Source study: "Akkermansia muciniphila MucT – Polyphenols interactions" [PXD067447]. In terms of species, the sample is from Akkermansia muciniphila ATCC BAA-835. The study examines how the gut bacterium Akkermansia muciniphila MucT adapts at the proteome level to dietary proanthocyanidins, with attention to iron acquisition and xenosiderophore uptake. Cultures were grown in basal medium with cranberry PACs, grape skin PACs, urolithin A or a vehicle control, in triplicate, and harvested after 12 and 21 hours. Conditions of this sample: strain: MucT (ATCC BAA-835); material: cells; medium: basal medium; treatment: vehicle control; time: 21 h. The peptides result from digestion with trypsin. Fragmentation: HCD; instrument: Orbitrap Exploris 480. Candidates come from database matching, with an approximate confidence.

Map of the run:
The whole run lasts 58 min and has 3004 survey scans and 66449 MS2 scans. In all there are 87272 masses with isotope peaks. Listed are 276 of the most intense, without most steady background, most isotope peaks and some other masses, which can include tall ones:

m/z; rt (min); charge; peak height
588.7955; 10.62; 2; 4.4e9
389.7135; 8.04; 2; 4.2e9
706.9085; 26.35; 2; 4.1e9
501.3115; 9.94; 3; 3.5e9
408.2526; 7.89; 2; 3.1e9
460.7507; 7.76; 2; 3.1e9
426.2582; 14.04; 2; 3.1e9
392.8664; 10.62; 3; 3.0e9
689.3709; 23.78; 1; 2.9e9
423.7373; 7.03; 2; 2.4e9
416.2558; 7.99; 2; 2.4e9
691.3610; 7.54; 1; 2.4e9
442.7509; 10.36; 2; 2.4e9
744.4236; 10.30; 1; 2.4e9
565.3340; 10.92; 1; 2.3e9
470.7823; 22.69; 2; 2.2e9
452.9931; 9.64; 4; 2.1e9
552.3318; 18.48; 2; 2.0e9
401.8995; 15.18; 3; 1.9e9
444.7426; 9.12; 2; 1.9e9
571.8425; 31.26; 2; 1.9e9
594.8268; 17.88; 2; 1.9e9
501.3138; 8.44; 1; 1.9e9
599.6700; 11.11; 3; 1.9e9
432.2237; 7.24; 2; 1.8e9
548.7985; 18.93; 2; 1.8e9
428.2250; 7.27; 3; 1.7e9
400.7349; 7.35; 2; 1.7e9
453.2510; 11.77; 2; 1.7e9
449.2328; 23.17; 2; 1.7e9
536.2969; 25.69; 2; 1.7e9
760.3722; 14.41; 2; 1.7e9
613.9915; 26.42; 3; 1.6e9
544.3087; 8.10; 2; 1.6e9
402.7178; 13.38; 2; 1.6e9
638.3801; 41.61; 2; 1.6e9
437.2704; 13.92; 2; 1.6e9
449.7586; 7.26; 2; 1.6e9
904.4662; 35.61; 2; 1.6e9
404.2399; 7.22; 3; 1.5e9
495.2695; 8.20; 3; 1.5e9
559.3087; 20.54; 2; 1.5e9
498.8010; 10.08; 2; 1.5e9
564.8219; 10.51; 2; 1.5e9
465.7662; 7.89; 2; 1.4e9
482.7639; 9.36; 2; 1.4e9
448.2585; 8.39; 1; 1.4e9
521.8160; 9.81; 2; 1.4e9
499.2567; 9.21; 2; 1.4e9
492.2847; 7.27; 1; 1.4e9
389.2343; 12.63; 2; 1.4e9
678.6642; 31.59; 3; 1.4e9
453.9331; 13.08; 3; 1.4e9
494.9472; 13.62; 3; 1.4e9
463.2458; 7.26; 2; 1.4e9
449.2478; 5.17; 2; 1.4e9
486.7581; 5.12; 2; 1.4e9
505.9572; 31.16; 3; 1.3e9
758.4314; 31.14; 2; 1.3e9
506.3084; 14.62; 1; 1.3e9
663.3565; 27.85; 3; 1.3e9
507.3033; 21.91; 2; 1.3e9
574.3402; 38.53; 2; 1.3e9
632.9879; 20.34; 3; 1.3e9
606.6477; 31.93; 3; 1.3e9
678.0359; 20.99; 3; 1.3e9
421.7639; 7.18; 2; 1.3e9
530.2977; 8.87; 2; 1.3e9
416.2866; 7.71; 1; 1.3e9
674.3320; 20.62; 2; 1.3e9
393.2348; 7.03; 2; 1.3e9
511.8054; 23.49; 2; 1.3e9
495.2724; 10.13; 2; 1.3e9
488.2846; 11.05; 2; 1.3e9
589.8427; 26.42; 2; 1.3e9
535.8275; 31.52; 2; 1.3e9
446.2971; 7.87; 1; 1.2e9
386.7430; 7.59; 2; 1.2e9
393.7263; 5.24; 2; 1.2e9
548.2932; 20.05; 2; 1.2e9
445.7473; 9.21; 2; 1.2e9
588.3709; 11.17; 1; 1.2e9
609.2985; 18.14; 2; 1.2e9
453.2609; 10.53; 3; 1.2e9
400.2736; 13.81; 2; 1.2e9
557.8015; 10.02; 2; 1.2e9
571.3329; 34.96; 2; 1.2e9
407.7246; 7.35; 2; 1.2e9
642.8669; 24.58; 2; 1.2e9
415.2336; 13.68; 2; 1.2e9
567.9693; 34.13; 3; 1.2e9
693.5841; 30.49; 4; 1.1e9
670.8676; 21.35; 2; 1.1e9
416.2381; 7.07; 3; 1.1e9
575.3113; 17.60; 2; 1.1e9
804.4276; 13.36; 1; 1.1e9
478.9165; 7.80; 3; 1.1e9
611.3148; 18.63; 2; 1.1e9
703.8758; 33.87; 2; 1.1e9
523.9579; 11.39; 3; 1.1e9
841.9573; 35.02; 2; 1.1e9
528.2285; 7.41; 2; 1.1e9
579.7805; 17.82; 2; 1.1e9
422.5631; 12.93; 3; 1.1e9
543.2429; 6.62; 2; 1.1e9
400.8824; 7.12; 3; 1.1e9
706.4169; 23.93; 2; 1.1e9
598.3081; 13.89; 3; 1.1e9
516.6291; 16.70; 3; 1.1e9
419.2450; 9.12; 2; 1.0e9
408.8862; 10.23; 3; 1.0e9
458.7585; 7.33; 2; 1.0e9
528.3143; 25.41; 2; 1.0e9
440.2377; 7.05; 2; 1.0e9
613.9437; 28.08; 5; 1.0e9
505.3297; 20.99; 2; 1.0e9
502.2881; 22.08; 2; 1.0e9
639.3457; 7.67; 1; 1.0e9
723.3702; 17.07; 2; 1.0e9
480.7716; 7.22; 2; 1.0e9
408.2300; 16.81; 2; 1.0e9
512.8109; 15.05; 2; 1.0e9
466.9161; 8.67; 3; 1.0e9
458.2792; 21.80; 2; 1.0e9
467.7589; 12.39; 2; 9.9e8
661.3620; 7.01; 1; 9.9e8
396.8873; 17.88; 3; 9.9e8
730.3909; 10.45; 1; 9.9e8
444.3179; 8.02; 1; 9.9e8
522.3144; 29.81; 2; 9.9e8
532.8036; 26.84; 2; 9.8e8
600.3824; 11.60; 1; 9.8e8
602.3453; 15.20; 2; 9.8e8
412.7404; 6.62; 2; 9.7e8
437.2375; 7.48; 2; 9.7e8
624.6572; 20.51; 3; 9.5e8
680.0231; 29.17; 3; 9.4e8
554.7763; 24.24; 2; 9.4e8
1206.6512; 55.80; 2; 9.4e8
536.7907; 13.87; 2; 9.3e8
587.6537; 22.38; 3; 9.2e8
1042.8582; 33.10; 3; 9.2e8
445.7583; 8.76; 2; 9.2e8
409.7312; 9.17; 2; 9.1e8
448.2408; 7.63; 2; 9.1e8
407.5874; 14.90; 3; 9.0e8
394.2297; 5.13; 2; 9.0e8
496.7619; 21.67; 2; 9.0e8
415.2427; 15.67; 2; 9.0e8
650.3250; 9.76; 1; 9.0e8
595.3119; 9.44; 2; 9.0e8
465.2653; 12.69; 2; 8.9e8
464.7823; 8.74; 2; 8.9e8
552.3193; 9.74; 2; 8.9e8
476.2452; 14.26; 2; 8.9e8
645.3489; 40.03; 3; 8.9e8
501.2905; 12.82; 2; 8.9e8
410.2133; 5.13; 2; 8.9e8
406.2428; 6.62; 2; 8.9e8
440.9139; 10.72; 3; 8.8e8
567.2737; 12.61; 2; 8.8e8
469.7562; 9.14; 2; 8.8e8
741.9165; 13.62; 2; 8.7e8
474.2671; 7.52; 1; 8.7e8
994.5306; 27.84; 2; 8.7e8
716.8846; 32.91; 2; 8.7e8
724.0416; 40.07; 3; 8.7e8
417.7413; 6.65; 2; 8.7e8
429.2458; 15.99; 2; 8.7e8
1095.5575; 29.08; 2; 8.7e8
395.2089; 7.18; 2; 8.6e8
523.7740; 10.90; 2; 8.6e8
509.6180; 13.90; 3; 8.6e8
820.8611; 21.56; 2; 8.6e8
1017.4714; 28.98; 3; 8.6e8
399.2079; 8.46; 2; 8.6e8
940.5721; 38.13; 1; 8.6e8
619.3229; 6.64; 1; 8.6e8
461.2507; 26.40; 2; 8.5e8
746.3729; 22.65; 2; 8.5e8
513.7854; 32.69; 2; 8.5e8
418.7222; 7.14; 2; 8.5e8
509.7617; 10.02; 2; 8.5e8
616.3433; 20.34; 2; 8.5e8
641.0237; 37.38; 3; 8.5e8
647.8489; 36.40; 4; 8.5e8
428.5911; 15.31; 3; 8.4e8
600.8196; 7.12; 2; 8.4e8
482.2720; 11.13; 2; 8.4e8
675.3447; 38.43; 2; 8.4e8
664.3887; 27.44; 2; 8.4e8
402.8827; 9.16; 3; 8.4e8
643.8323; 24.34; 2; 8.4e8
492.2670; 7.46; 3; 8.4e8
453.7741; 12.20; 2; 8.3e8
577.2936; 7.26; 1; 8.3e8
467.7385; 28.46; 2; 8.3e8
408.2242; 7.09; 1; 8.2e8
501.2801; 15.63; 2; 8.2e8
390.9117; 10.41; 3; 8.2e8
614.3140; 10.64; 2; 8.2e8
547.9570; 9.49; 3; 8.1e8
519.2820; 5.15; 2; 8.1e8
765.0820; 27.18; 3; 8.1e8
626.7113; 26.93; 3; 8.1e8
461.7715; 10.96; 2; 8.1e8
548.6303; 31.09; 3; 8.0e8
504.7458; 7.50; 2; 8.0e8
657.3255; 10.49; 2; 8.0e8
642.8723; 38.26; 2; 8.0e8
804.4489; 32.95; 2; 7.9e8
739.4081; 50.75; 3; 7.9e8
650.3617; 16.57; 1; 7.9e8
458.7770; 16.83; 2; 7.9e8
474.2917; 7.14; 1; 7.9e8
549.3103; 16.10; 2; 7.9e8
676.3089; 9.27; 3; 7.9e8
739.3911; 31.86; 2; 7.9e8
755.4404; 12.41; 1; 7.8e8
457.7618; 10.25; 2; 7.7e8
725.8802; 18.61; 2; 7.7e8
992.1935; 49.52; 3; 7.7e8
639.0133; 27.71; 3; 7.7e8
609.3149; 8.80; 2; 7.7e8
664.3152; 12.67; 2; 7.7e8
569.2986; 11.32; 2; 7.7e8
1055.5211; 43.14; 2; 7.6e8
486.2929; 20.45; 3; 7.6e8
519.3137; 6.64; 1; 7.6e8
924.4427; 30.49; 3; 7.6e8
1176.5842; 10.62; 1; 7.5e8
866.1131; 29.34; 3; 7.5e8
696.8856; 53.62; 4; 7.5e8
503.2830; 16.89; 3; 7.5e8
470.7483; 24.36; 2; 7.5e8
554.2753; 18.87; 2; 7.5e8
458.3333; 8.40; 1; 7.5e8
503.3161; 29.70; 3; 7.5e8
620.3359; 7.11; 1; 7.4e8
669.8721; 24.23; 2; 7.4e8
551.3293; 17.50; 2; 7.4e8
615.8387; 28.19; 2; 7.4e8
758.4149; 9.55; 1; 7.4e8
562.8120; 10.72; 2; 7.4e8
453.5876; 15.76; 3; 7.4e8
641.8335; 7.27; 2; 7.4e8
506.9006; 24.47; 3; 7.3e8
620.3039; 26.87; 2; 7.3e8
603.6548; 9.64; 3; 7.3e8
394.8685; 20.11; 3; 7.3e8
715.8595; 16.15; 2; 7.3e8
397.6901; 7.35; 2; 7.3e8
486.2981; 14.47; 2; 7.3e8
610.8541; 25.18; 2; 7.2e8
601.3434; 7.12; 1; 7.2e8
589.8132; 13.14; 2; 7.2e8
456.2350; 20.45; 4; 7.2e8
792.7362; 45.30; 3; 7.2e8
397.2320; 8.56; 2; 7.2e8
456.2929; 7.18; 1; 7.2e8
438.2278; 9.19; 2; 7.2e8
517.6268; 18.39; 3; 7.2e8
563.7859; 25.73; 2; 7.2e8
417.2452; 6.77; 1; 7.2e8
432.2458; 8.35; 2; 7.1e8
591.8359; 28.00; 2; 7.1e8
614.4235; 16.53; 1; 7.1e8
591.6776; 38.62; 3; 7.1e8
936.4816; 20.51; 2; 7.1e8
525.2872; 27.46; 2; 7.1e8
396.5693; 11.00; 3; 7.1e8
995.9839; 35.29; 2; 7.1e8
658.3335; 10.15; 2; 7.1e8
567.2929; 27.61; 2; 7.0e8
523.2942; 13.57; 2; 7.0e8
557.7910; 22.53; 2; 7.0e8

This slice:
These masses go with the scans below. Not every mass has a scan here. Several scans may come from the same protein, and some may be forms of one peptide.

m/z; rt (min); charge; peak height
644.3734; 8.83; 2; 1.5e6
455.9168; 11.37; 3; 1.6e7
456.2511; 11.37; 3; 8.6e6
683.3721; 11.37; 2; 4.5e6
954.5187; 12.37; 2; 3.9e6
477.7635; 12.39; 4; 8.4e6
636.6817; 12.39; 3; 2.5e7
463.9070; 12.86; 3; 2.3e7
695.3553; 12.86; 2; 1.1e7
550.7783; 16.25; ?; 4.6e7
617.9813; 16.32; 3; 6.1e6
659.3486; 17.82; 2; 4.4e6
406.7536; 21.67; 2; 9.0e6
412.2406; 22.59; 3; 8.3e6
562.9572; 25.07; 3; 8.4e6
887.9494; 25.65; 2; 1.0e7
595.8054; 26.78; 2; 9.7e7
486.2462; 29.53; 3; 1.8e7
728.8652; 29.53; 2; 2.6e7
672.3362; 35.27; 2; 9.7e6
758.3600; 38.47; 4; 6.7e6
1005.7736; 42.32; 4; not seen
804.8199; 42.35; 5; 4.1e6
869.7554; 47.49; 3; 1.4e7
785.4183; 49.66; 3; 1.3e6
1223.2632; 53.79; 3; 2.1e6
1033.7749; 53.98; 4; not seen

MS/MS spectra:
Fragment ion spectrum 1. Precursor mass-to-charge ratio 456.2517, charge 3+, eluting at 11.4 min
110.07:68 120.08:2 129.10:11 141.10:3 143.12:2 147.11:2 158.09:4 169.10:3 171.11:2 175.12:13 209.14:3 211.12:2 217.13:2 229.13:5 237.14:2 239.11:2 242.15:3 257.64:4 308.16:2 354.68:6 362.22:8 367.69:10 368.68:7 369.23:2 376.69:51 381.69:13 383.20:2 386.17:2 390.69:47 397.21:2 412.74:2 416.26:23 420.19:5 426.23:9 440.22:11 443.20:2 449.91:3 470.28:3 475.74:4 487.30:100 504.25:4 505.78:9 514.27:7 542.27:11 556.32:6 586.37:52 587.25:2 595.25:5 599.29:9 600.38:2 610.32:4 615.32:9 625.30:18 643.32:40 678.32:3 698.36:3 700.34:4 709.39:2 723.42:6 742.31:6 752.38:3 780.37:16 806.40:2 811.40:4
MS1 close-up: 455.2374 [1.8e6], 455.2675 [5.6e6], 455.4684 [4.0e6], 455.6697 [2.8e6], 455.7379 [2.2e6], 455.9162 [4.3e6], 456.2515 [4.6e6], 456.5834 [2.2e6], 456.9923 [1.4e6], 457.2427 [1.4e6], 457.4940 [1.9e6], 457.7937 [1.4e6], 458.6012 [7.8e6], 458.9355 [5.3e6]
Likeliest peptide: GGRDGVTHVAGLAR via the M+1 peak
Match probability: 99%
Next best: nothing close
From: AsmA-like C-terminal domain-containing protein (Amuc_1323, B2UKM4)
Matched peaks:
175.12  y1 +R
416.26  y4 +GLA
487.30  y5 +A
586.37  y6 +V
723.42  y7 +H
362.22  y7 2+
412.74  y8 2+ +T
386.17  b4
443.20  b5 +G
542.27  b6 +V
643.32  b7 +T
780.37  b8 +H
390.69  b8 2+
440.22  b9 2+ +V
475.74  b10 2+ +A
504.25  b11 2+ +G
158.09  y1-NH3
229.13  y2-NH3
470.28  y5-NH3
625.30  b7-H2O
381.69  b8-H2O 2+
514.27  a6
615.32  a7
752.38  a8
449.91  p-H2O 3+
143.12  internal VA-CO
171.11  internal VA
209.14  internal HV-CO
237.14  internal HV
239.11  internal TH
242.15  internal AGL
110.07  immonium H

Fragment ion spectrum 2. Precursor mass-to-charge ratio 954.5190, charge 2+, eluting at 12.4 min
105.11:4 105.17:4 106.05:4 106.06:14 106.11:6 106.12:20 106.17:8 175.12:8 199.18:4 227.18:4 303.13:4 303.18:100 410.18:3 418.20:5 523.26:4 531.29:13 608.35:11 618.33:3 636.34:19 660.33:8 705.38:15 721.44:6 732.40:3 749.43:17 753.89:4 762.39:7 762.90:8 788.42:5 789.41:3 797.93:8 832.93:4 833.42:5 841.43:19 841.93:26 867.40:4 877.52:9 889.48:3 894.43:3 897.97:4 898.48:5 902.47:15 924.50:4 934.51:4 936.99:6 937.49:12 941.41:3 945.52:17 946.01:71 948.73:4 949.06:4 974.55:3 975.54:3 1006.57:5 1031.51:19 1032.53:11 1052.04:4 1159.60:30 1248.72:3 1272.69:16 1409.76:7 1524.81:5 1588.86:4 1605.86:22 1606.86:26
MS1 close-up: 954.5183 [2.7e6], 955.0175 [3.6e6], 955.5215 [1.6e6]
Likeliest peptide: LLSANHLKENKELDQR
Match probability: 99%
Next best: nothing close
From: SufBD protein (Amuc_0489, B2UNV7)
Matched peaks:
175.12  y1 +R
303.18  y2 +Q
418.20  y3 +D
531.29  y4 +L
660.33  y5 +E
788.42  y6 +K
902.47  y7 +N
1031.51  y8 +E
1159.60  y9 +K
1272.69  y10 +L
1409.76  y11 +H
705.38  y11 2+
762.39  y12 2+ +N
797.93  y13 2+ +A
841.43  y14 2+ +S
897.97  y15 2+ +L
227.18  b2 +LL
636.34  b6
749.43  b7 +L
877.52  b8 +K
1006.57  b9 +E
1248.72  b11 +NK
1605.86  b14 +ELD
753.89  y12-NH3 2+
789.41  y13-NH3 2+
832.93  y14-NH3 2+
889.48  y15-NH3 2+
618.33  b6-H2O
732.40  b7-NH3
1588.86  b14-NH3
199.18  a2
608.35  a6
721.44  a7
945.52  p-H2O 2+
946.01  p-NH3 2+
410.18  internal SANH
762.90  y12 2+ isotope
841.93  y14 2+ isotope
898.48  y15 2+ isotope
1606.86  b14 isotope

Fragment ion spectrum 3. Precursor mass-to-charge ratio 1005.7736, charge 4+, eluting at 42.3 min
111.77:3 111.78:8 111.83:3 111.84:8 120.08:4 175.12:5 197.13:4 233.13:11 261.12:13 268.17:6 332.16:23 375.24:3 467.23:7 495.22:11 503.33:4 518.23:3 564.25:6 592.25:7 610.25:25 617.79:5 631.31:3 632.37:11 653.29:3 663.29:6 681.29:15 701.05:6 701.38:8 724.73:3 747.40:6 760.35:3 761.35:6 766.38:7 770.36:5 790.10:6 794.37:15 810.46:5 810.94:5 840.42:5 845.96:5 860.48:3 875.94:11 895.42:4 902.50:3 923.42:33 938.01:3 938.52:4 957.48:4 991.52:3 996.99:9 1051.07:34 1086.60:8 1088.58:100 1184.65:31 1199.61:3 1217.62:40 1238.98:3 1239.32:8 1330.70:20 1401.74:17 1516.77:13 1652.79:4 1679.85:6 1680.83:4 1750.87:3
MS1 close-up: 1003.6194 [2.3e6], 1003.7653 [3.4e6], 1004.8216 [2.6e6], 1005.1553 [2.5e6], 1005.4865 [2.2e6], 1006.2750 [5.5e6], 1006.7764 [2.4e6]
Likeliest peptide: FGTPGNESLEHVEAALPVAPEALAPIIREHASMPEALR
Match probability: 60%
Next best: anything else (40%)
From: SufBD protein (Amuc_0489, B2UNV7), if the peptide is right
Matched peaks:
175.12  y1 +R
845.96  y15 2+
902.50  y16 2+ +L
938.01  y17 2+ +A
1051.07  y19 2+ +PE
701.05  y19 3+
724.73  y20 3+ +A
1184.65  y22 2+ +PV
790.10  y22 3+
1238.98  y35 3+
770.36  b15 2+
1652.79  b16 +L
761.35  b15-H2O 2+
120.08  immonium F
701.38  y19 3+ isotope
938.52  y17 2+ isotope
1239.32  y35 3+ isotope

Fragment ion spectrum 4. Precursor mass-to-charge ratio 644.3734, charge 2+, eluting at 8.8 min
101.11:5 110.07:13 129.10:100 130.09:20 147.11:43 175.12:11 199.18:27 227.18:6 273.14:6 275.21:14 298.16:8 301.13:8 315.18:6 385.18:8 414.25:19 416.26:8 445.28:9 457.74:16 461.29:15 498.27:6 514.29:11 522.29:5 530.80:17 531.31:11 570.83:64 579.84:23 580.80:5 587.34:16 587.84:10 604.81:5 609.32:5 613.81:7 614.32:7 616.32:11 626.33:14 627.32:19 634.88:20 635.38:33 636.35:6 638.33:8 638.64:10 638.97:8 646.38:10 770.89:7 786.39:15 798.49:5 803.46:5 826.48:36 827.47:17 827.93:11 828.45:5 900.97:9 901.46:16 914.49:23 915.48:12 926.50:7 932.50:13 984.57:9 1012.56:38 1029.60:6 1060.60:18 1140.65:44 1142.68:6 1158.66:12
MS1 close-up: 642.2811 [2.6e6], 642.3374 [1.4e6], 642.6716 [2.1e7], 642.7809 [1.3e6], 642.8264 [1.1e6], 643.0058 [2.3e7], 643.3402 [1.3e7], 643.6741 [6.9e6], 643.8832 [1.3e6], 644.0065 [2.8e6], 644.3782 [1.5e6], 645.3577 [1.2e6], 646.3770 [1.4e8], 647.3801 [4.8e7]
Likeliest peptide: unknown

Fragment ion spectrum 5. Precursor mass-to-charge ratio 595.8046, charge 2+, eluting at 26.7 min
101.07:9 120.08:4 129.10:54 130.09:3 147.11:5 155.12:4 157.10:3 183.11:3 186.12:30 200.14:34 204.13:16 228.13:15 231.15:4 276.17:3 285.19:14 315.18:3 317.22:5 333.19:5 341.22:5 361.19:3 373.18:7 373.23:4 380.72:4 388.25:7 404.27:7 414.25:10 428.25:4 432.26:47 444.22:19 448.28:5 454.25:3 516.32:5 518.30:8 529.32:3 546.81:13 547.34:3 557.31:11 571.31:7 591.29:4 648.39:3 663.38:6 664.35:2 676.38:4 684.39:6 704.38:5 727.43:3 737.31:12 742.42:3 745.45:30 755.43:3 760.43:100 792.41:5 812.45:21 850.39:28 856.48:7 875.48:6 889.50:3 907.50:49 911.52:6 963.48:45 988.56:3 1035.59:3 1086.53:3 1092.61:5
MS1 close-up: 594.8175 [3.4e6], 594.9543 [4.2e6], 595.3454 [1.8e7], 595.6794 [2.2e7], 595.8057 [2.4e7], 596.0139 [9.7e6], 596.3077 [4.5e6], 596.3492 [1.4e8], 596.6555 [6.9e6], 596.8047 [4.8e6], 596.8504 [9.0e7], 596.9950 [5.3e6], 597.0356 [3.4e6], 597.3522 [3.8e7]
Likeliest peptide: no confident match
Seems to contain ions of: VGKFPFQAIGK (2+, m/z 596.35): y1 147.11, b2 157.10, y2 204.13, b3 285.19, y3 317.22, y4 388.25, b4 432.26, y5 516.32, b5 529.32, y6 663.38, b6 676.38, y7 760.43, b8 875.48, y8 907.50, b9 988.56, y9 1035.59

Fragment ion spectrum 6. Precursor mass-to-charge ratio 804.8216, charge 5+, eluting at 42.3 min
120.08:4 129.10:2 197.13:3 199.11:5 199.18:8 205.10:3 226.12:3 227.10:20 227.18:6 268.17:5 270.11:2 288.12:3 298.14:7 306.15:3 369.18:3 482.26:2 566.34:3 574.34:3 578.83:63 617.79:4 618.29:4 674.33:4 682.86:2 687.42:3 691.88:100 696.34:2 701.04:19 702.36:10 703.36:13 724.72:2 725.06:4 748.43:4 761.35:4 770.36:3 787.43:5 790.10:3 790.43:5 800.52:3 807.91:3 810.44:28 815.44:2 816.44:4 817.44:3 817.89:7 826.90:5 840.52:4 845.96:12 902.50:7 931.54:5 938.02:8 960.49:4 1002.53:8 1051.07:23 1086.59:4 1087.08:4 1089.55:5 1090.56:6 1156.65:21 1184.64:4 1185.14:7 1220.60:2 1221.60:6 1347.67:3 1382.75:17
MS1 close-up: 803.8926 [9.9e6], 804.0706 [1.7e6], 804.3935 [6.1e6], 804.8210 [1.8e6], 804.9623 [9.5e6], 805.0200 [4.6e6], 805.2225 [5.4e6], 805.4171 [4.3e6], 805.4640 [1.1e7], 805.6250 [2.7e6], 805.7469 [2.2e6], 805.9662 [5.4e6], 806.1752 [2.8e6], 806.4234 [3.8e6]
Likeliest peptide: FGTPGNESLEHVEAALPVAPEALAPIIREHASMPEALR
Match probability: 90%
Next best: nothing close
From: SufBD protein (Amuc_0489, B2UNV7)
Matched peaks:
810.44  y14 2+
845.96  y15 2+ +A
902.50  y16 2+ +L
938.02  y17 2+ +A
1002.53  y18 2+ +E
1051.07  y19 2+ +P
701.04  y19 3+
1086.59  y20 2+ +A
724.72  y20 3+
1184.64  y22 2+ +PV
790.10  y22 3+
205.10  b2 +FG
306.15  b3 +T
770.36  b15 2+
826.90  b16 2+ +L
960.49  b19 2+ +PVA
761.35  b15-H2O 2+
817.89  b16-H2O 2+
268.17  internal PVA
298.14  internal APE
369.18  internal APEA
482.26  internal PEALA
120.08  immonium F
725.06  y20 3+ isotope
790.43  y22 3+ isotope
1185.14  y22 2+ isotope

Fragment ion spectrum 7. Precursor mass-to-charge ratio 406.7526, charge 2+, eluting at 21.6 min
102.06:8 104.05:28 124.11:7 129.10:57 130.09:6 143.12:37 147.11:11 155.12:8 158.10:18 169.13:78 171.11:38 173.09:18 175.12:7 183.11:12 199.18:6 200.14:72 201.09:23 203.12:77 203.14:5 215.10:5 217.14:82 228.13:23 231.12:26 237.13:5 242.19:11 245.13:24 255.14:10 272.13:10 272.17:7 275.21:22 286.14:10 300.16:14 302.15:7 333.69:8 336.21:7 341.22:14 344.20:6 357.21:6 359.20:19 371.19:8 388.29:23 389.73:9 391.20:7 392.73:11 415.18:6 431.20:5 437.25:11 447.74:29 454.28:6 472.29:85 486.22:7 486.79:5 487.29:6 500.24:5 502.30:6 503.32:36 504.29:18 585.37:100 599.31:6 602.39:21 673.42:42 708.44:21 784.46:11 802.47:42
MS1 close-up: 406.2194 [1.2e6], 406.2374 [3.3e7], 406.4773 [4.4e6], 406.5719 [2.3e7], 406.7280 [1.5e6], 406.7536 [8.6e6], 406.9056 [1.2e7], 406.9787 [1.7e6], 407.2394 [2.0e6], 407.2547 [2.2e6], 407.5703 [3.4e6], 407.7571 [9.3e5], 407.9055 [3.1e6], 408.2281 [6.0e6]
Likeliest peptide: NLILSPR
Match probability: 99%
Next best: nothing close
From: SufBD protein (Amuc_0489, B2UNV7)
Matched peaks:
175.12  y1 +R
272.17  y2 +P
359.20  y3 +S
472.29  y4 +L
585.37  y5 +I
228.13  b2 +NL
341.22  b3 +I
255.14  y2-NH3
454.28  y4-H2O
200.14  a2

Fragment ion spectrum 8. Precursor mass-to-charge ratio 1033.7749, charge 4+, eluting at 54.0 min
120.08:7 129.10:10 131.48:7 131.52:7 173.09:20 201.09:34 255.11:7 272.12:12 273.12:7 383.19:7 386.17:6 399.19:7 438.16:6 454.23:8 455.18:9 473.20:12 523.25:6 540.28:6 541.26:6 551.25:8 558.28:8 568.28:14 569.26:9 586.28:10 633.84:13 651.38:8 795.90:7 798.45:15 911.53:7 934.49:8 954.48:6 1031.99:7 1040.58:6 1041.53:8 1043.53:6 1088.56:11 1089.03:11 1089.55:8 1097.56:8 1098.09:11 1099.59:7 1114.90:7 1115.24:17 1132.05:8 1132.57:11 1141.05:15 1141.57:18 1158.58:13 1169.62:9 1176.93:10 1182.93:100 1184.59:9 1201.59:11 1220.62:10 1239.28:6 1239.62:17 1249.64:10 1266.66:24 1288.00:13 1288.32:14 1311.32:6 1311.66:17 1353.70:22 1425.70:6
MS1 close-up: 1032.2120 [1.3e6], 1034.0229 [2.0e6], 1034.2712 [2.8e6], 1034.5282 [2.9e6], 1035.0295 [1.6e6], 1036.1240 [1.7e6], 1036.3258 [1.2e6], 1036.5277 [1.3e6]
Likeliest peptide: AEANSIPGLEILADRVQC(pam)SHGSATSSISPEEIFYLLSR
Match probability: 30%
Next best: anything else (70%)
From: SufBD protein (Amuc_0489, B2UNV7), if the peptide is right
Matched peaks:
651.38  y5
798.45  y6 +F
911.53  y7 +I
1040.58  y8 +E
1169.62  y9 +E
1266.66  y10 +P
633.84  y10 2+
1353.70  y11 +S
1182.93  y32 3+
1220.62  y33 3+ +I
1249.64  y34 3+ +S
1311.32  y36 3+ +AN
201.09  b2 +AE
272.12  b3 +A
386.17  b4 +N
473.20  b5 +S
586.28  b6 +I
568.28  b6-H2O
569.26  b6-NH3
173.09  a2
558.28  a6
255.11  internal ANS-H2O
273.12  internal ANS
120.08  immonium F
1311.66  y36 3+ isotope

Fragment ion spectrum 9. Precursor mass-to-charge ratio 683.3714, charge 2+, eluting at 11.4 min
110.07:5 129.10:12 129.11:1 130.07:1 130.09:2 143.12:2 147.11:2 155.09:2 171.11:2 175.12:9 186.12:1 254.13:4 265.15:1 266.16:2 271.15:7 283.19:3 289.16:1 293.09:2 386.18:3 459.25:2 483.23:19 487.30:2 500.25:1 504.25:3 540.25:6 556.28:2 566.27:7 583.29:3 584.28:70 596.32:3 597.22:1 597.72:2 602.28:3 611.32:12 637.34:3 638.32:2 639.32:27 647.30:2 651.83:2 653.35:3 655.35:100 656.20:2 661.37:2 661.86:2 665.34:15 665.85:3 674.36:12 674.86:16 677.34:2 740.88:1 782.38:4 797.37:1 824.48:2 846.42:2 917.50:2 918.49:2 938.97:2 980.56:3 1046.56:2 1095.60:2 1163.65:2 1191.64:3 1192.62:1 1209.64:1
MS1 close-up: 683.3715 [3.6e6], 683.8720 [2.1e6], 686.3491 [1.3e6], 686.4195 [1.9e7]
Likeliest peptide: GGRDGVTHVAGLAR
Match probability: 90%
Next best: nothing close
From: AsmA-like C-terminal domain-containing protein (Amuc_1323, B2UKM4)
Matched peaks:
175.12  y1 +R
487.30  y5
824.48  y8 +THV
980.56  y10 +GV
1095.60  y11 +D
271.15  b3 +GGR
386.18  b4 +D
504.25  b11 2+
1191.64  b13 +LA
596.32  b13 2+
254.13  b3-NH3
674.36  p-H2O 2+
674.86  p-NH3 2+
110.07  immonium H
129.11  immonium R

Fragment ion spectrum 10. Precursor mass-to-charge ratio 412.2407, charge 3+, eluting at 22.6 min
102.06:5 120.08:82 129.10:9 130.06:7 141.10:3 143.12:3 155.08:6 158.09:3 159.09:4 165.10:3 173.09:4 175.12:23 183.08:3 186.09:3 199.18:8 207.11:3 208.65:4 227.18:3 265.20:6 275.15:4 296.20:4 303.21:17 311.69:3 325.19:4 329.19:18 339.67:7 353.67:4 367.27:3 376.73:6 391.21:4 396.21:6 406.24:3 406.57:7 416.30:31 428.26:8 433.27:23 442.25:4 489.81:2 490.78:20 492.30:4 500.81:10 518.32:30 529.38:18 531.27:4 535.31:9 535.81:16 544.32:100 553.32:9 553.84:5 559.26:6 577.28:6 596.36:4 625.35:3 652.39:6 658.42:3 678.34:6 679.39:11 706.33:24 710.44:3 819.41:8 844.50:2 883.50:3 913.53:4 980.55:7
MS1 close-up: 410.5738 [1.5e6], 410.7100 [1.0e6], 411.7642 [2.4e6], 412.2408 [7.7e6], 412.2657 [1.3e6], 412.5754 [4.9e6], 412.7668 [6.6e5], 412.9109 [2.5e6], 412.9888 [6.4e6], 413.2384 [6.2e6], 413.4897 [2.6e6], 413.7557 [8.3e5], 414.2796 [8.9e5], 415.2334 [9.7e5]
Likeliest peptide: FSRWELLKR
Match probability: 99%
Next best: nothing close
From: AsmA-like C-terminal domain-containing protein (Amuc_1323, B2UKM4)
Matched peaks:
175.12  y1 +R
303.21  y2 +K
416.30  y3 +L
208.65  y3 2+
529.38  y4 +L
265.20  y4 2+
658.42  y5 +E
844.50  y6 +W
500.81  y7 2+ +R
544.32  y8 2+ +S
391.21  b3 +FSR
577.28  b4 +W
706.33  b5 +E
353.67  b5 2+
819.41  b6 +L
158.09  y1-NH3
492.30  y7-NH3 2+
535.31  y8-H2O 2+
535.81  y8-NH3 2+
207.11  a2
678.34  a5
406.24  p-H2O 3+
406.57  p-NH3 3+
199.18  internal LL-CO
227.18  internal LL
559.26  internal SRWE
102.06  immonium E
120.08  immonium F
159.09  immonium W

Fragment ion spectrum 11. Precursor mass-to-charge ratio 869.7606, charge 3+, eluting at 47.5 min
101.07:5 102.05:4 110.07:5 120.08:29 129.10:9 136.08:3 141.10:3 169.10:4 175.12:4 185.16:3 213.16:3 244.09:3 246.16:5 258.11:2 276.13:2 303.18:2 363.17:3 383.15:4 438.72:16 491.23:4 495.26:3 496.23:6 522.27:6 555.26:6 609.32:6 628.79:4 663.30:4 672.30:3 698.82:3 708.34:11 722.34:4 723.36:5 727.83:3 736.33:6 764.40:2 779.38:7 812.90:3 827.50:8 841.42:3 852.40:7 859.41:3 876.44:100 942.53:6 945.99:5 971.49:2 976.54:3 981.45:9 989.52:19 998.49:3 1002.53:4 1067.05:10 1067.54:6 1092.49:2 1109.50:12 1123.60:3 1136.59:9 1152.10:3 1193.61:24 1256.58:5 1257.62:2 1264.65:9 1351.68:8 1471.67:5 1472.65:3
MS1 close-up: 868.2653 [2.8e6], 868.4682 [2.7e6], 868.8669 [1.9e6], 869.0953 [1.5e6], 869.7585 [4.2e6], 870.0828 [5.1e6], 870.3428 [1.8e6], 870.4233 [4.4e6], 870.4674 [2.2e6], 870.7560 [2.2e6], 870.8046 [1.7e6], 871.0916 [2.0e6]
Likeliest peptide: MNHLLNEEQFSAGFLPAWFEAR
Match probability: 90%
Next best: nothing close
From: SufBD protein (Amuc_0489, B2UNV7)
Matched peaks:
175.12  y1 +R
246.16  y2 +A
522.27  y4 +FE
708.34  y5 +W
779.38  y6 +A
876.44  y7 +P
438.72  y7 2+
989.52  y8 +L
495.26  y8 2+
1136.59  y9 +F
1193.61  y10 +G
1264.65  y11 +A
1351.68  y12 +S
383.15  b3 +MNH
496.23  b4 +L
609.32  b5 +L
723.36  b6 +N
852.40  b7 +E
981.45  b8 +E
491.23  b8 2+
1109.50  b9 +Q
555.26  b9 2+
1256.58  b10 +F
628.79  b10 2+
672.30  b11 2+ +S
1471.67  b13 +AG
736.33  b13 2+
859.41  y7-NH3
1092.49  b9-NH3
663.30  b11-H2O 2+
698.82  b12-H2O 2+
727.83  b13-NH3 2+
141.10  internal PA-CO
169.10  internal PA
244.09  internal NE
258.11  internal EQ
276.13  internal QF
363.17  internal QFS
101.07  immonium Q
102.05  immonium E
110.07  immonium H
120.08  immonium F

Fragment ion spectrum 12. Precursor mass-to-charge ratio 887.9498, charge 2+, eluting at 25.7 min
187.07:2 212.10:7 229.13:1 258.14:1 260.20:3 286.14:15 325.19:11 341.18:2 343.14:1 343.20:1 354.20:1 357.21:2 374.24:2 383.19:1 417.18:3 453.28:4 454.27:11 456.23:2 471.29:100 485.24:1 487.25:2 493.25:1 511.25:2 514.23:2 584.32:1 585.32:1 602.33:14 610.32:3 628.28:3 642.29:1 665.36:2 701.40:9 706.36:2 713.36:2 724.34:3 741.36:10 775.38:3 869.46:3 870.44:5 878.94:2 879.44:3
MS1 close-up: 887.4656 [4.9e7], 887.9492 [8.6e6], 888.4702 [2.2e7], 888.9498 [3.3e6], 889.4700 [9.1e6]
Likeliest peptide: not identified

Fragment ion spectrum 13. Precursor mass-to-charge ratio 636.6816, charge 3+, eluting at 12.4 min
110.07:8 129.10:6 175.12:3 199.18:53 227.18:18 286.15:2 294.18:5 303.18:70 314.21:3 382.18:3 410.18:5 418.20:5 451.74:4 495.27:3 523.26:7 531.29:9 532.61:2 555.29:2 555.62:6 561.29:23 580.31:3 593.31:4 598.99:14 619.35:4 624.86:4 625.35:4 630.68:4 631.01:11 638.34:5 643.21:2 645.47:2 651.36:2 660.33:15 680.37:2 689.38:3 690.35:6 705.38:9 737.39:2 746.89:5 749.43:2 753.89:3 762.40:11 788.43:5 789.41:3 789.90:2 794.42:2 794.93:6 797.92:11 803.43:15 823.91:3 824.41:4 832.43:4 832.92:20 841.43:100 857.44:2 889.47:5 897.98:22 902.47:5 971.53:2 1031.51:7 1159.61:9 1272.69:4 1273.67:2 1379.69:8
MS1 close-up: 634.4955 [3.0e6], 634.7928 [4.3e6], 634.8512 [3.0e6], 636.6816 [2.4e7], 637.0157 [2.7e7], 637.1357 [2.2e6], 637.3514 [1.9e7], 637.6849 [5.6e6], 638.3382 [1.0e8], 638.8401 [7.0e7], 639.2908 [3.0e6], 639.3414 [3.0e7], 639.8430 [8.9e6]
The same neutral mass as scan 2, in a different charge state and at about the same time. The peaks in common include that scan's y8, y9, y10, y11 2+, y12 2+, y13 2+, y14 2+ and y15 2+.
Likeliest peptide: LLSANHLKENKELDQR
Match probability: 99%
Next best: nothing close
From: SufBD protein (Amuc_0489, B2UNV7)
Matched peaks:
175.12  y1 +R
303.18  y2 +Q
418.20  y3 +D
531.29  y4 +L
660.33  y5 +E
788.43  y6 +K
902.47  y7 +N
451.74  y7 2+
1031.51  y8 +E
1159.61  y9 +K
580.31  y9 2+
1272.69  y10 +L
705.38  y11 2+ +H
762.40  y12 2+ +N
797.92  y13 2+ +A
841.43  y14 2+ +S
561.29  y14 3+
897.98  y15 2+ +L
598.99  y15 3+
227.18  b2 +LL
314.21  b3 +S
749.43  b7
624.86  b11 2+
689.38  b12 2+ +E
803.43  b14 2+ +LD
286.15  y2-NH3
753.89  y12-NH3 2+
789.41  y13-NH3 2+
832.43  y14-H2O 2+
832.92  y14-NH3 2+
889.47  y15-NH3 2+
680.37  b12-H2O 2+
794.42  b14-H2O 2+
794.93  b14-NH3 2+
199.18  a2
630.68  p-H2O 3+
631.01  p-NH3 3+
410.18  internal SANH
110.07  immonium H

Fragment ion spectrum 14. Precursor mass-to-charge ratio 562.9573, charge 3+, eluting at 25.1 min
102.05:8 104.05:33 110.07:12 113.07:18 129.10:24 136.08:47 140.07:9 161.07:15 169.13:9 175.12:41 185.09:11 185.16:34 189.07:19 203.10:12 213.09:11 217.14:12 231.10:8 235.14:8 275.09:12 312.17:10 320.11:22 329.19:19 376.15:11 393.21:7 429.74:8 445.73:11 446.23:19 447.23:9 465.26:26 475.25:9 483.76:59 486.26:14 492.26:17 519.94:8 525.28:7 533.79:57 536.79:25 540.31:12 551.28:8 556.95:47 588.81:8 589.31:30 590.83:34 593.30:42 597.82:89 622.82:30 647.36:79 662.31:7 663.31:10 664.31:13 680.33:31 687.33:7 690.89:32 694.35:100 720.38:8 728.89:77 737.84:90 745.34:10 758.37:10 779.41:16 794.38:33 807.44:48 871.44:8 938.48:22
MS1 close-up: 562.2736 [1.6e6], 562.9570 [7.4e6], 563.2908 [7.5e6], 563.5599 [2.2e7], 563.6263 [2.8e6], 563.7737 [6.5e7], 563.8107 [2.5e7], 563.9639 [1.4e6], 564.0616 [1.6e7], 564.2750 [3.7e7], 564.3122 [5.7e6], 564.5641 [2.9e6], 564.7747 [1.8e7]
Likeliest peptide: ETYVQHALREGIDR
Match probability: 99%
Next best: nothing close
From: TatD-related deoxyribonuclease (Amuc_0822, B2UQC0)
Matched peaks:
175.12  y1 +R
429.74  y7 2+
465.26  y8 2+ +A
533.79  y9 2+ +H
597.82  y10 2+ +Q
647.36  y11 2+ +V
728.89  y12 2+ +Y
486.26  y12 3+
779.41  y13 2+ +T
519.94  y13 3+
231.10  b2 +ET
525.28  y9-NH3 2+
588.81  y10-H2O 2+
589.31  y10-NH3 2+
720.38  y12-NH3 2+
213.09  b2-H2O
376.15  b3-H2O
102.05  a1
203.10  a2
556.95  p-H2O 3+
110.07  immonium H
136.08  immonium Y
Likely also present: GMMLTTYPGR (2+, m/z 563.77): b2 189.07, b3 320.11, y3 329.19, y4 492.26, y5 593.30, y6 694.35, y7 807.44, y8 938.48

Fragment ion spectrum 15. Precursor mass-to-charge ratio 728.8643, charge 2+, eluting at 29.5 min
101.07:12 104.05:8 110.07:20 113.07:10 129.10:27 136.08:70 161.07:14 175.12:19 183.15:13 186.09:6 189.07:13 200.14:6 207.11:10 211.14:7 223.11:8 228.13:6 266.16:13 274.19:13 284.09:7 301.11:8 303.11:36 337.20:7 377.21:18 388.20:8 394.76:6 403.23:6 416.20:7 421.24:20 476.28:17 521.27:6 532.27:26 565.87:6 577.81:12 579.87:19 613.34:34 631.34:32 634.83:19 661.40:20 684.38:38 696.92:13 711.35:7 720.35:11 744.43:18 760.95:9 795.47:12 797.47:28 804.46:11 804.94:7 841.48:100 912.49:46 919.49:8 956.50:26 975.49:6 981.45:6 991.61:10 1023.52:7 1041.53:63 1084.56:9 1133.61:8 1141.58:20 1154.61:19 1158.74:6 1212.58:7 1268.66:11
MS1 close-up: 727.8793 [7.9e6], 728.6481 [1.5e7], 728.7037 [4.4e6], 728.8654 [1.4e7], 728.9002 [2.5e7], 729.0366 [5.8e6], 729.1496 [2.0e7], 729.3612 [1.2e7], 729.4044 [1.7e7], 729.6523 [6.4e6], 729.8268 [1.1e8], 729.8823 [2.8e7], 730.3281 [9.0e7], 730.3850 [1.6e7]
Likeliest peptide: GMNLEDLAHVTTR
Match probability: 99%
Next best: nothing close
From: TatD-related deoxyribonuclease (Amuc_0822, B2UQC0)
Matched peaks:
175.12  y1 +R
377.21  y3 +TT
476.28  y4 +V
613.34  y5 +H
684.38  y6 +A
797.47  y7 +L
912.49  y8 +D
1041.53  y9 +E
521.27  y9 2+
1154.61  y10 +L
577.81  y10 2+
1268.66  y11 +N
634.83  y11 2+
189.07  b2 +GM
303.11  b3 +N
416.20  b4 +L
981.45  b9
1023.52  y9-H2O
161.07  a2
388.20  a4
720.35  p-NH3 2+
200.14  internal NL-CO
228.13  internal NL
104.05  immonium M
110.07  immonium H
Likely also present: HKAPIKLITGVYAQSYGQDPLVEEVR (4+, m/z 728.65): b2 266.16, y2 274.19, b3 337.20, y3 403.23, y4 532.27, y5 631.34, y6 744.43, y7 841.48, y8 956.50, y9 1084.56, y10 1141.58, b11 1158.74

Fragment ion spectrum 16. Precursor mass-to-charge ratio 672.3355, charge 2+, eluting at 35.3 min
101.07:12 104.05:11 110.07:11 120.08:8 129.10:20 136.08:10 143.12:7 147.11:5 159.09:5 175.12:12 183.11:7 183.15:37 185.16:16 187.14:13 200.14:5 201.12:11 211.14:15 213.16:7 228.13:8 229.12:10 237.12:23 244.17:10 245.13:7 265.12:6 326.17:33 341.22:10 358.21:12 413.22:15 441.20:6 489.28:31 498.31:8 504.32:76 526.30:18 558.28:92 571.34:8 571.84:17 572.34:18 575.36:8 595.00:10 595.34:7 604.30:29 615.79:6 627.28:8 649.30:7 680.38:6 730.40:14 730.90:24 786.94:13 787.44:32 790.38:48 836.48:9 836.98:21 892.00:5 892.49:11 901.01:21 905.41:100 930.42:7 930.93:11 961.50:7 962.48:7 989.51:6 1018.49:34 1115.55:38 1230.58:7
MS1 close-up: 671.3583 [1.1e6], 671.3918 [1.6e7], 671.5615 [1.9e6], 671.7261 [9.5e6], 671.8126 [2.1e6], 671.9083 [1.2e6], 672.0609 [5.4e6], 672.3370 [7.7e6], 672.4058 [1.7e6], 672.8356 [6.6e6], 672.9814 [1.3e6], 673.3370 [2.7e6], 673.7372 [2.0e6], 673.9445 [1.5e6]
Likeliest peptide: IDPLDWDGSGIR
Match probability: 99%
Next best: nothing close
From: AsmA-like C-terminal domain-containing protein (Amuc_1323, B2UKM4)
Matched peaks:
175.12  y1 +R
489.28  y5
604.30  y6 +D
790.38  y7 +W
905.41  y8 +D
1018.49  y9 +L
1115.55  y10 +P
558.28  y10 2+
1230.58  y11 +D
615.79  y11 2+
229.12  b2 +ID
326.17  b3 +P
201.12  a2
183.15  internal PL-CO
211.14  internal PL
441.20  internal DPLD
627.28  internal PLDWD
159.09  immonium W

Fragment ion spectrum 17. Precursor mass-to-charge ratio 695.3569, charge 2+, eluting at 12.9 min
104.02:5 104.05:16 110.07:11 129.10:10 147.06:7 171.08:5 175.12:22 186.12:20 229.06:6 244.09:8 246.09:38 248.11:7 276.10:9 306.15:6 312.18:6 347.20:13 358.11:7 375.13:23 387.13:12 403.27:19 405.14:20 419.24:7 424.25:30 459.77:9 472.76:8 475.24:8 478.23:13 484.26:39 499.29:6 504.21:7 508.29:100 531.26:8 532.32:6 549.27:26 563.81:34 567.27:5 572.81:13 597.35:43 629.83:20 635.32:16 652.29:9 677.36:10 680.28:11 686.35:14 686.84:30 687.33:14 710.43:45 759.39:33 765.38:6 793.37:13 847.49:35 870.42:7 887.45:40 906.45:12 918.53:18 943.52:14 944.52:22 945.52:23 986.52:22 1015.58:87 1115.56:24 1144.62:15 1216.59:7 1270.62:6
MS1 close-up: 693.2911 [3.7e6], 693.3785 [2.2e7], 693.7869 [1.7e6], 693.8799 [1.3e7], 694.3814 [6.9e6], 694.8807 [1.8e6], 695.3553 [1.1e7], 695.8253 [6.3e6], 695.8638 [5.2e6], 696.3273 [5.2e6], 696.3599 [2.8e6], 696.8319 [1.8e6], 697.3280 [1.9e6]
Likeliest peptide: MNEPAHLIHTAR
Match probability: 99%
Next best: nothing close
From: TatD-related deoxyribonuclease (Amuc_0822, B2UQC0)
Matched peaks:
175.12  y1 +R
347.20  y3 +TA
484.26  y4 +H
597.35  y5 +I
710.43  y6 +L
847.49  y7 +H
424.25  y7 2+
918.53  y8 +A
459.77  y8 2+
1015.58  y9 +P
508.29  y9 2+
1144.62  y10 +E
572.81  y10 2+
629.83  y11 2+ +N
246.09  b2 +MN
375.13  b3 +E
680.28  b6 +PAH
793.37  b7 +L
906.45  b8 +I
499.29  y9-H2O 2+
563.81  y10-H2O 2+
229.06  b2-NH3
358.11  b3-NH3
652.29  a6
765.38  a7
686.35  p-H2O 2+
686.84  p-NH3 2+
244.09  internal NE
306.15  internal PAH
419.24  internal PAHL
532.32  internal PAHLI
104.05  immonium M
110.07  immonium H

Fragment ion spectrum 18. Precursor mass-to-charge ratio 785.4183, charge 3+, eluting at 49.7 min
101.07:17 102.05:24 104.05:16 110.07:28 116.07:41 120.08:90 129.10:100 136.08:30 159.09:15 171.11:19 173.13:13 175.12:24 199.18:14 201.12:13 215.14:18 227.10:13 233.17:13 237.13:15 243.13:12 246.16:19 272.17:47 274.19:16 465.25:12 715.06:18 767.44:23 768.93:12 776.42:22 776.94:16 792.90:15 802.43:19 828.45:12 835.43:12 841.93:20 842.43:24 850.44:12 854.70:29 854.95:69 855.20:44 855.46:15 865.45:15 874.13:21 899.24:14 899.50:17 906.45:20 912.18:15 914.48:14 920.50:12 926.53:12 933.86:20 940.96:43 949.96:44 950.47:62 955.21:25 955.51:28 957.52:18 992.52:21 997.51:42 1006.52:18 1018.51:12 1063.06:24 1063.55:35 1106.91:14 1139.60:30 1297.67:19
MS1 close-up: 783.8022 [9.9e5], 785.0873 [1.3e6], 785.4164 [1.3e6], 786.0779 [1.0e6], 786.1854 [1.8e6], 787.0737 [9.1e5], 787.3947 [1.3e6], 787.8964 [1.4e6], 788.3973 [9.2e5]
Likeliest peptide: HVLDQFGDETIRTAVESIILP via the M+1 peak
Match probability: 90%
Next best: nothing close
From: SufBD protein (Amuc_0489, B2UNV7)
Matched peaks:
116.07  y1 +P
237.13  b2 +HV
465.25  b4 +LD
841.93  b15 2+
906.45  b16 2+ +E
949.96  b17 2+ +S
1006.52  b18 2+ +I
1063.06  b19 2+ +I
940.96  b17-H2O 2+
997.51  b18-H2O 2+
101.07  immonium Q
102.05  immonium E
110.07  immonium H
120.08  immonium F
842.43  b15 2+ isotope
950.47  b17 2+ isotope
1063.55  b19 2+ isotope

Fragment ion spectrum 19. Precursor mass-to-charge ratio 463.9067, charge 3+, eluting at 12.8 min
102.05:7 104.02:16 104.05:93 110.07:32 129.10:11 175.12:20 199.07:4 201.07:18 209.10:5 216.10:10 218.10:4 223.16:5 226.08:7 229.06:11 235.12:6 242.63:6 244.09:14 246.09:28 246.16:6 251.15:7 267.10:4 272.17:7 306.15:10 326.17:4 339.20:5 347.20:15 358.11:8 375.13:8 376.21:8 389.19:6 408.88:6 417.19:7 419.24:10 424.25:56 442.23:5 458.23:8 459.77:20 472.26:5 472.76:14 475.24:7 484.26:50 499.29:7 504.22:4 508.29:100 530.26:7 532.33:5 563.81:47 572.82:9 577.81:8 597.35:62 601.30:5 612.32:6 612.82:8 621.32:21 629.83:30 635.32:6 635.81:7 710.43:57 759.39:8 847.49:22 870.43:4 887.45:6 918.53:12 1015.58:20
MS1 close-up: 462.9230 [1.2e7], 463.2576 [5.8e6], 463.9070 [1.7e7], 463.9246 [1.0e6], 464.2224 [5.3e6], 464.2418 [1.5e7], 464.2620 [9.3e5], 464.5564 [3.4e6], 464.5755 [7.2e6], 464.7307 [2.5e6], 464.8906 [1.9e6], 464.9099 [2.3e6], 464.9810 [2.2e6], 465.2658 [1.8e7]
Same neutral mass as scan 17, in a different charge state and at about the same time. The peaks in common include that scan's y7, y7 2+, y8, y8 2+, y9, y9 2+, y10 2+ and y11 2+.
Likeliest peptide: MNEPAHLIHTAR
Match probability: 99%
Next best: nothing close
From: TatD-related deoxyribonuclease (Amuc_0822, B2UQC0)
Matched peaks:
175.12  y1 +R
246.16  y2 +A
347.20  y3 +T
484.26  y4 +H
242.63  y4 2+
597.35  y5 +I
710.43  y6 +L
847.49  y7 +H
424.25  y7 2+
918.53  y8 +A
459.77  y8 2+
1015.58  y9 +P
508.29  y9 2+
339.20  y9 3+
572.82  y10 2+ +E
629.83  y11 2+ +N
246.09  b2 +MN
375.13  b3 +E
499.29  y9-H2O 2+
563.81  y10-H2O 2+
621.32  y11-NH3 2+
229.06  b2-NH3
358.11  b3-NH3
218.10  a2
458.23  p-NH3 3+
209.10  internal AH
216.10  internal NE-CO
223.16  internal HL-CO
226.08  internal NE-H2O
244.09  internal NE
251.15  internal HL
306.15  internal PAH
419.24  internal PAHL
532.33  internal PAHLI
102.05  immonium E
104.05  immonium M
110.07  immonium H

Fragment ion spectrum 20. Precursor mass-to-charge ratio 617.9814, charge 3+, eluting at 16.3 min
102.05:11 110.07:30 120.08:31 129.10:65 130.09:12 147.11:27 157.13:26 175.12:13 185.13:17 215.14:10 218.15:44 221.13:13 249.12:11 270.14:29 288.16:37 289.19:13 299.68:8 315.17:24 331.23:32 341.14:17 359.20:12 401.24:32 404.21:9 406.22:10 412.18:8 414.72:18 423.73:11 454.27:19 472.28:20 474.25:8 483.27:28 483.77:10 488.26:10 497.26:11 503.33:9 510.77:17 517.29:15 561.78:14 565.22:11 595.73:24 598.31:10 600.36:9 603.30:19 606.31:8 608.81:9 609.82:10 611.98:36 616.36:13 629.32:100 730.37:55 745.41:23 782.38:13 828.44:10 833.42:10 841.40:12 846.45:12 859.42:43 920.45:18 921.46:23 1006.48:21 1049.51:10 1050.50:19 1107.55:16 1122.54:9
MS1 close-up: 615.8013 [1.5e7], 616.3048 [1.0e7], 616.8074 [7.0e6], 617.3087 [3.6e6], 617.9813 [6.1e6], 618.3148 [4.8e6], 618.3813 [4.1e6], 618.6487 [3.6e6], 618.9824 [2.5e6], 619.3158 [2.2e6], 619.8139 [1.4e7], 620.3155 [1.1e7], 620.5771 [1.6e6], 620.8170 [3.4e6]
Likeliest peptide: TLNDMRQEYEQLIAK
Match probability: 65%
Next best: anything else (35%)
From: Keratin, type I cytoskeletal 9 (KRT9, P35527, Homo sapiens) (or a close relative), a common contaminant, if the peptide is right
Matched peaks:
147.11  y1 +K
218.15  y2 +A
331.23  y3 +I
497.26  y8 2+
215.14  b2 +TL
859.42  b7
129.10  y1-H2O
130.09  y1-NH3
488.26  y8-H2O 2+
841.40  b7-H2O
611.98  p-H2O 3+
102.05  immonium E

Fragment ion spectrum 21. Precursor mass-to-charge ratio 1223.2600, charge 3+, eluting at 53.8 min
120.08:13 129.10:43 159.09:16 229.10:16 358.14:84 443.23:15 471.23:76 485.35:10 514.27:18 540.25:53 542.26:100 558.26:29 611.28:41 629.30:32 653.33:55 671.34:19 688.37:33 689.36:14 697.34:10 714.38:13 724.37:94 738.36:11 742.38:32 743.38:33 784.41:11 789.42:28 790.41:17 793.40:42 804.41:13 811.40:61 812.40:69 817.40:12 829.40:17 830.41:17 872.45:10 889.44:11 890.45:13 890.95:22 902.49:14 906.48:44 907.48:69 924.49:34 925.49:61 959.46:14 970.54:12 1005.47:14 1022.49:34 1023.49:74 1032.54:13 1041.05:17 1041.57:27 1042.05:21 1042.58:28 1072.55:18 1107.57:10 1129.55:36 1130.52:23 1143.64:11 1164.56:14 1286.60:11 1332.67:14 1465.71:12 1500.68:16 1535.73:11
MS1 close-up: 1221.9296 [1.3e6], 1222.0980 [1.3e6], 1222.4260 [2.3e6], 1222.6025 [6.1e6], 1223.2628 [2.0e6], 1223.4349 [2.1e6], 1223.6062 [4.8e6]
Likeliest peptide: not identified

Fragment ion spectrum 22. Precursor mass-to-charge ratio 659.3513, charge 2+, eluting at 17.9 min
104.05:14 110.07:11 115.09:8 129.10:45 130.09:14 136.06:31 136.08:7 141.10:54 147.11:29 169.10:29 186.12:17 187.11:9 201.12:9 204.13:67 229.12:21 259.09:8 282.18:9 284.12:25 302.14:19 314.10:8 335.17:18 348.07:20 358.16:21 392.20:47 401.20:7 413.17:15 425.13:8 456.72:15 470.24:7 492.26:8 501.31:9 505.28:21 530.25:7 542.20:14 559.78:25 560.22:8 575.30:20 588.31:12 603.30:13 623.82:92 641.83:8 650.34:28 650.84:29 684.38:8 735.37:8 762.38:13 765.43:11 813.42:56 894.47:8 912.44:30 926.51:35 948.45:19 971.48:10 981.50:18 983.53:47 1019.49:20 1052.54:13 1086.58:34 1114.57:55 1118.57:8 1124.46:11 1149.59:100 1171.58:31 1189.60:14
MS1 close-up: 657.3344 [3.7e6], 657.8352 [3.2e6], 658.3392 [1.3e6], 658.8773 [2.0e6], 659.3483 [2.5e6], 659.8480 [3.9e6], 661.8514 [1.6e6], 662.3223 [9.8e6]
Likeliest peptide: AAGNRLTEIGMGK
Match probability: 99%
Next best: nothing close
From: AsmA-like C-terminal domain-containing protein (Amuc_1323, B2UKM4)
Matched peaks:
147.11  y1 +K
204.13  y2 +G
335.17  y3 +M
392.20  y4 +G
505.28  y5 +I
735.37  y7 +TE
588.31  y11 2+
623.82  y12 2+ +A
470.24  b5
684.38  b7 +LT
813.42  b8 +E
926.51  b9 +I
983.53  b10 +G
492.26  b10 2+
1114.57  b11 +M
1171.58  b12 +G
129.10  y1-H2O
130.09  y1-NH3
186.12  y2-H2O
187.11  y2-NH3
115.09  a2
1086.58  a11
650.34  p-H2O 2+
650.84  p-NH3 2+
401.20  internal TEIG
104.05  immonium M

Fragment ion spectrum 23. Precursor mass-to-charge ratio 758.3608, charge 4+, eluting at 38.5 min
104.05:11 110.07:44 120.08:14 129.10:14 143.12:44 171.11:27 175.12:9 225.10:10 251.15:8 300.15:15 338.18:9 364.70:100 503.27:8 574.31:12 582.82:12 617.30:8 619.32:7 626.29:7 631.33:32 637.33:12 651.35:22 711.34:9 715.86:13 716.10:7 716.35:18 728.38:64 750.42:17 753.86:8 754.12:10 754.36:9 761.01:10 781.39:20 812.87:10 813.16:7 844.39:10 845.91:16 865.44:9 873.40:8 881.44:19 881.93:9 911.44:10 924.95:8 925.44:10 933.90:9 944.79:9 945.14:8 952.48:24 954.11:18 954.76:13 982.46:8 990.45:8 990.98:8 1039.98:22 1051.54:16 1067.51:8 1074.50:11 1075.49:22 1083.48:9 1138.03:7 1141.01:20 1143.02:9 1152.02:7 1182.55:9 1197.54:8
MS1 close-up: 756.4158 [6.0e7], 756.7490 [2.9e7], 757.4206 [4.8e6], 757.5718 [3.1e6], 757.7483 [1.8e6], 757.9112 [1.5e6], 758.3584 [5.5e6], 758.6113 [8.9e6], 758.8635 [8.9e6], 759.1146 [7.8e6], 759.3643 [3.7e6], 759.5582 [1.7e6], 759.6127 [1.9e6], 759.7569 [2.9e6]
Likeliest peptide: AVELSHIMADDSAEMEHLVSHPGAAWAR
Match probability: 99%
Next best: nothing close
From: SufBD protein (Amuc_0489, B2UNV7)
Matched peaks:
175.12  y1 +R
503.27  y4 +AWA
574.31  y5 +A
631.33  y6 +G
728.38  y7 +P
364.70  y7 2+
865.44  y8 +H
1051.54  y10 +VS
582.82  y11 2+ +L
651.35  y12 2+ +H
781.39  y14 2+ +ME
845.91  y15 2+ +E
924.95  y17 2+ +SA
982.46  y18 2+ +D
1075.49  y20 2+ +AD
1141.01  y21 2+ +M
761.01  y21 3+
1197.54  y22 2+ +I
844.39  y23 3+ +H
873.40  y24 3+ +S
954.11  y26 3+ +EL
171.11  b2 +AV
300.15  b3 +E
637.33  b6 +LSH
750.42  b7 +I
1067.51  b10 +MAD
1182.55  b11 +D
933.90  b17 2+
990.45  b18 2+ +L
1039.98  b19 2+ +V
1083.48  b20 2+ +S
1152.02  b21 2+ +H
619.32  b6-H2O
626.29  b12-H2O 2+
1074.50  b20-H2O 2+
1143.02  b21-H2O 2+
143.12  a2
753.86  p-H2O 4+
225.10  internal SH
251.15  internal HI
338.18  internal LSH
104.05  immonium M
110.07  immonium H

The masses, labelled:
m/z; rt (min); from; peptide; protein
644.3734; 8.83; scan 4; unknown; -
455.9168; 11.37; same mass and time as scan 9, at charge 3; GGRDGVTHVAGLAR; AsmA-like C-terminal domain-containing protein (B2UKM4)
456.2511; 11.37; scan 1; GGRDGVTHVAGLAR via the M+1 peak; AsmA-like C-terminal domain-containing protein (B2UKM4)
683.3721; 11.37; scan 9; GGRDGVTHVAGLAR; AsmA-like C-terminal domain-containing protein (B2UKM4)
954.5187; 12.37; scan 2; LLSANHLKENKELDQR; SufBD protein (B2UNV7)
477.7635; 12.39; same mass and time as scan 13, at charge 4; LLSANHLKENKELDQR; SufBD protein (B2UNV7)
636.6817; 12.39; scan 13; LLSANHLKENKELDQR; SufBD protein (B2UNV7)
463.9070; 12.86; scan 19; MNEPAHLIHTAR; TatD-related deoxyribonuclease (B2UQC0)
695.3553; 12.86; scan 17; MNEPAHLIHTAR; TatD-related deoxyribonuclease (B2UQC0)
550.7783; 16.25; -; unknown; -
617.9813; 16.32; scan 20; TLNDMRQEYEQLIAK (uncertain); KRT9 of Homo sapiens (or a close relative), a contaminant, if the peptide is right
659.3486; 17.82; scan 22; AAGNRLTEIGMGK; AsmA-like C-terminal domain-containing protein (B2UKM4)
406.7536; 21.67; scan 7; NLILSPR; SufBD protein (B2UNV7)
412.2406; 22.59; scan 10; FSRWELLKR; AsmA-like C-terminal domain-containing protein (B2UKM4)
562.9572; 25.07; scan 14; ETYVQHALREGIDR; TatD-related deoxyribonuclease (B2UQC0)
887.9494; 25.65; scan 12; unknown; -
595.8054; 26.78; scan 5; unknown; -
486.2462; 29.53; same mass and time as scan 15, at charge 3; GMNLEDLAHVTTR; TatD-related deoxyribonuclease (B2UQC0)
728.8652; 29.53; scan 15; GMNLEDLAHVTTR; TatD-related deoxyribonuclease (B2UQC0)
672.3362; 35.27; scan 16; IDPLDWDGSGIR; AsmA-like C-terminal domain-containing protein (B2UKM4)
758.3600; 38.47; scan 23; AVELSHIMADDSAEMEHLVSHPGAAWAR; SufBD protein (B2UNV7)
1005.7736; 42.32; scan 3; FGTPGNESLEHVEAALPVAPEALAPIIREHASMPEALR (uncertain); SufBD protein (B2UNV7), if the peptide is right
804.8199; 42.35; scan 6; FGTPGNESLEHVEAALPVAPEALAPIIREHASMPEALR; SufBD protein (B2UNV7)
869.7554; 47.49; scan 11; MNHLLNEEQFSAGFLPAWFEAR; SufBD protein (B2UNV7)
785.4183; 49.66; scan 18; HVLDQFGDETIRTAVESIILP via the M+1 peak; SufBD protein (B2UNV7)
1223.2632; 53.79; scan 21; unknown; -
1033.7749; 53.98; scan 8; AEANSIPGLEILADRVQC(pam)SHGSATSSISPEEIFYLLSR (only a guess); SufBD protein (B2UNV7), if the peptide is right

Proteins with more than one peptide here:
- Scans 1, 9, 10, 16 and 22: 4 peptides of AsmA-like C-terminal domain-containing protein (Amuc_1323, B2UKM4). These scans cover residues 72-83, 107-115, 295-308 and 438-450 of its 519 residues.
- Scans 2, 6, 7, 11, 13, 18 and 23: 6 peptides of SufBD protein (Amuc_0489, B2UNV7). These scans cover residues 1-22, 45-82, 228-255, 271-286, 335-341 and 397-417 of its 417 residues. Scans 3 and 8 may belong here too.
- Scans 14, 15, 17 and 19: 3 peptides of TatD-related deoxyribonuclease (Amuc_0822, B2UQC0). These scans cover residues 20-33, 230-241 and 248-260 of its 271 residues.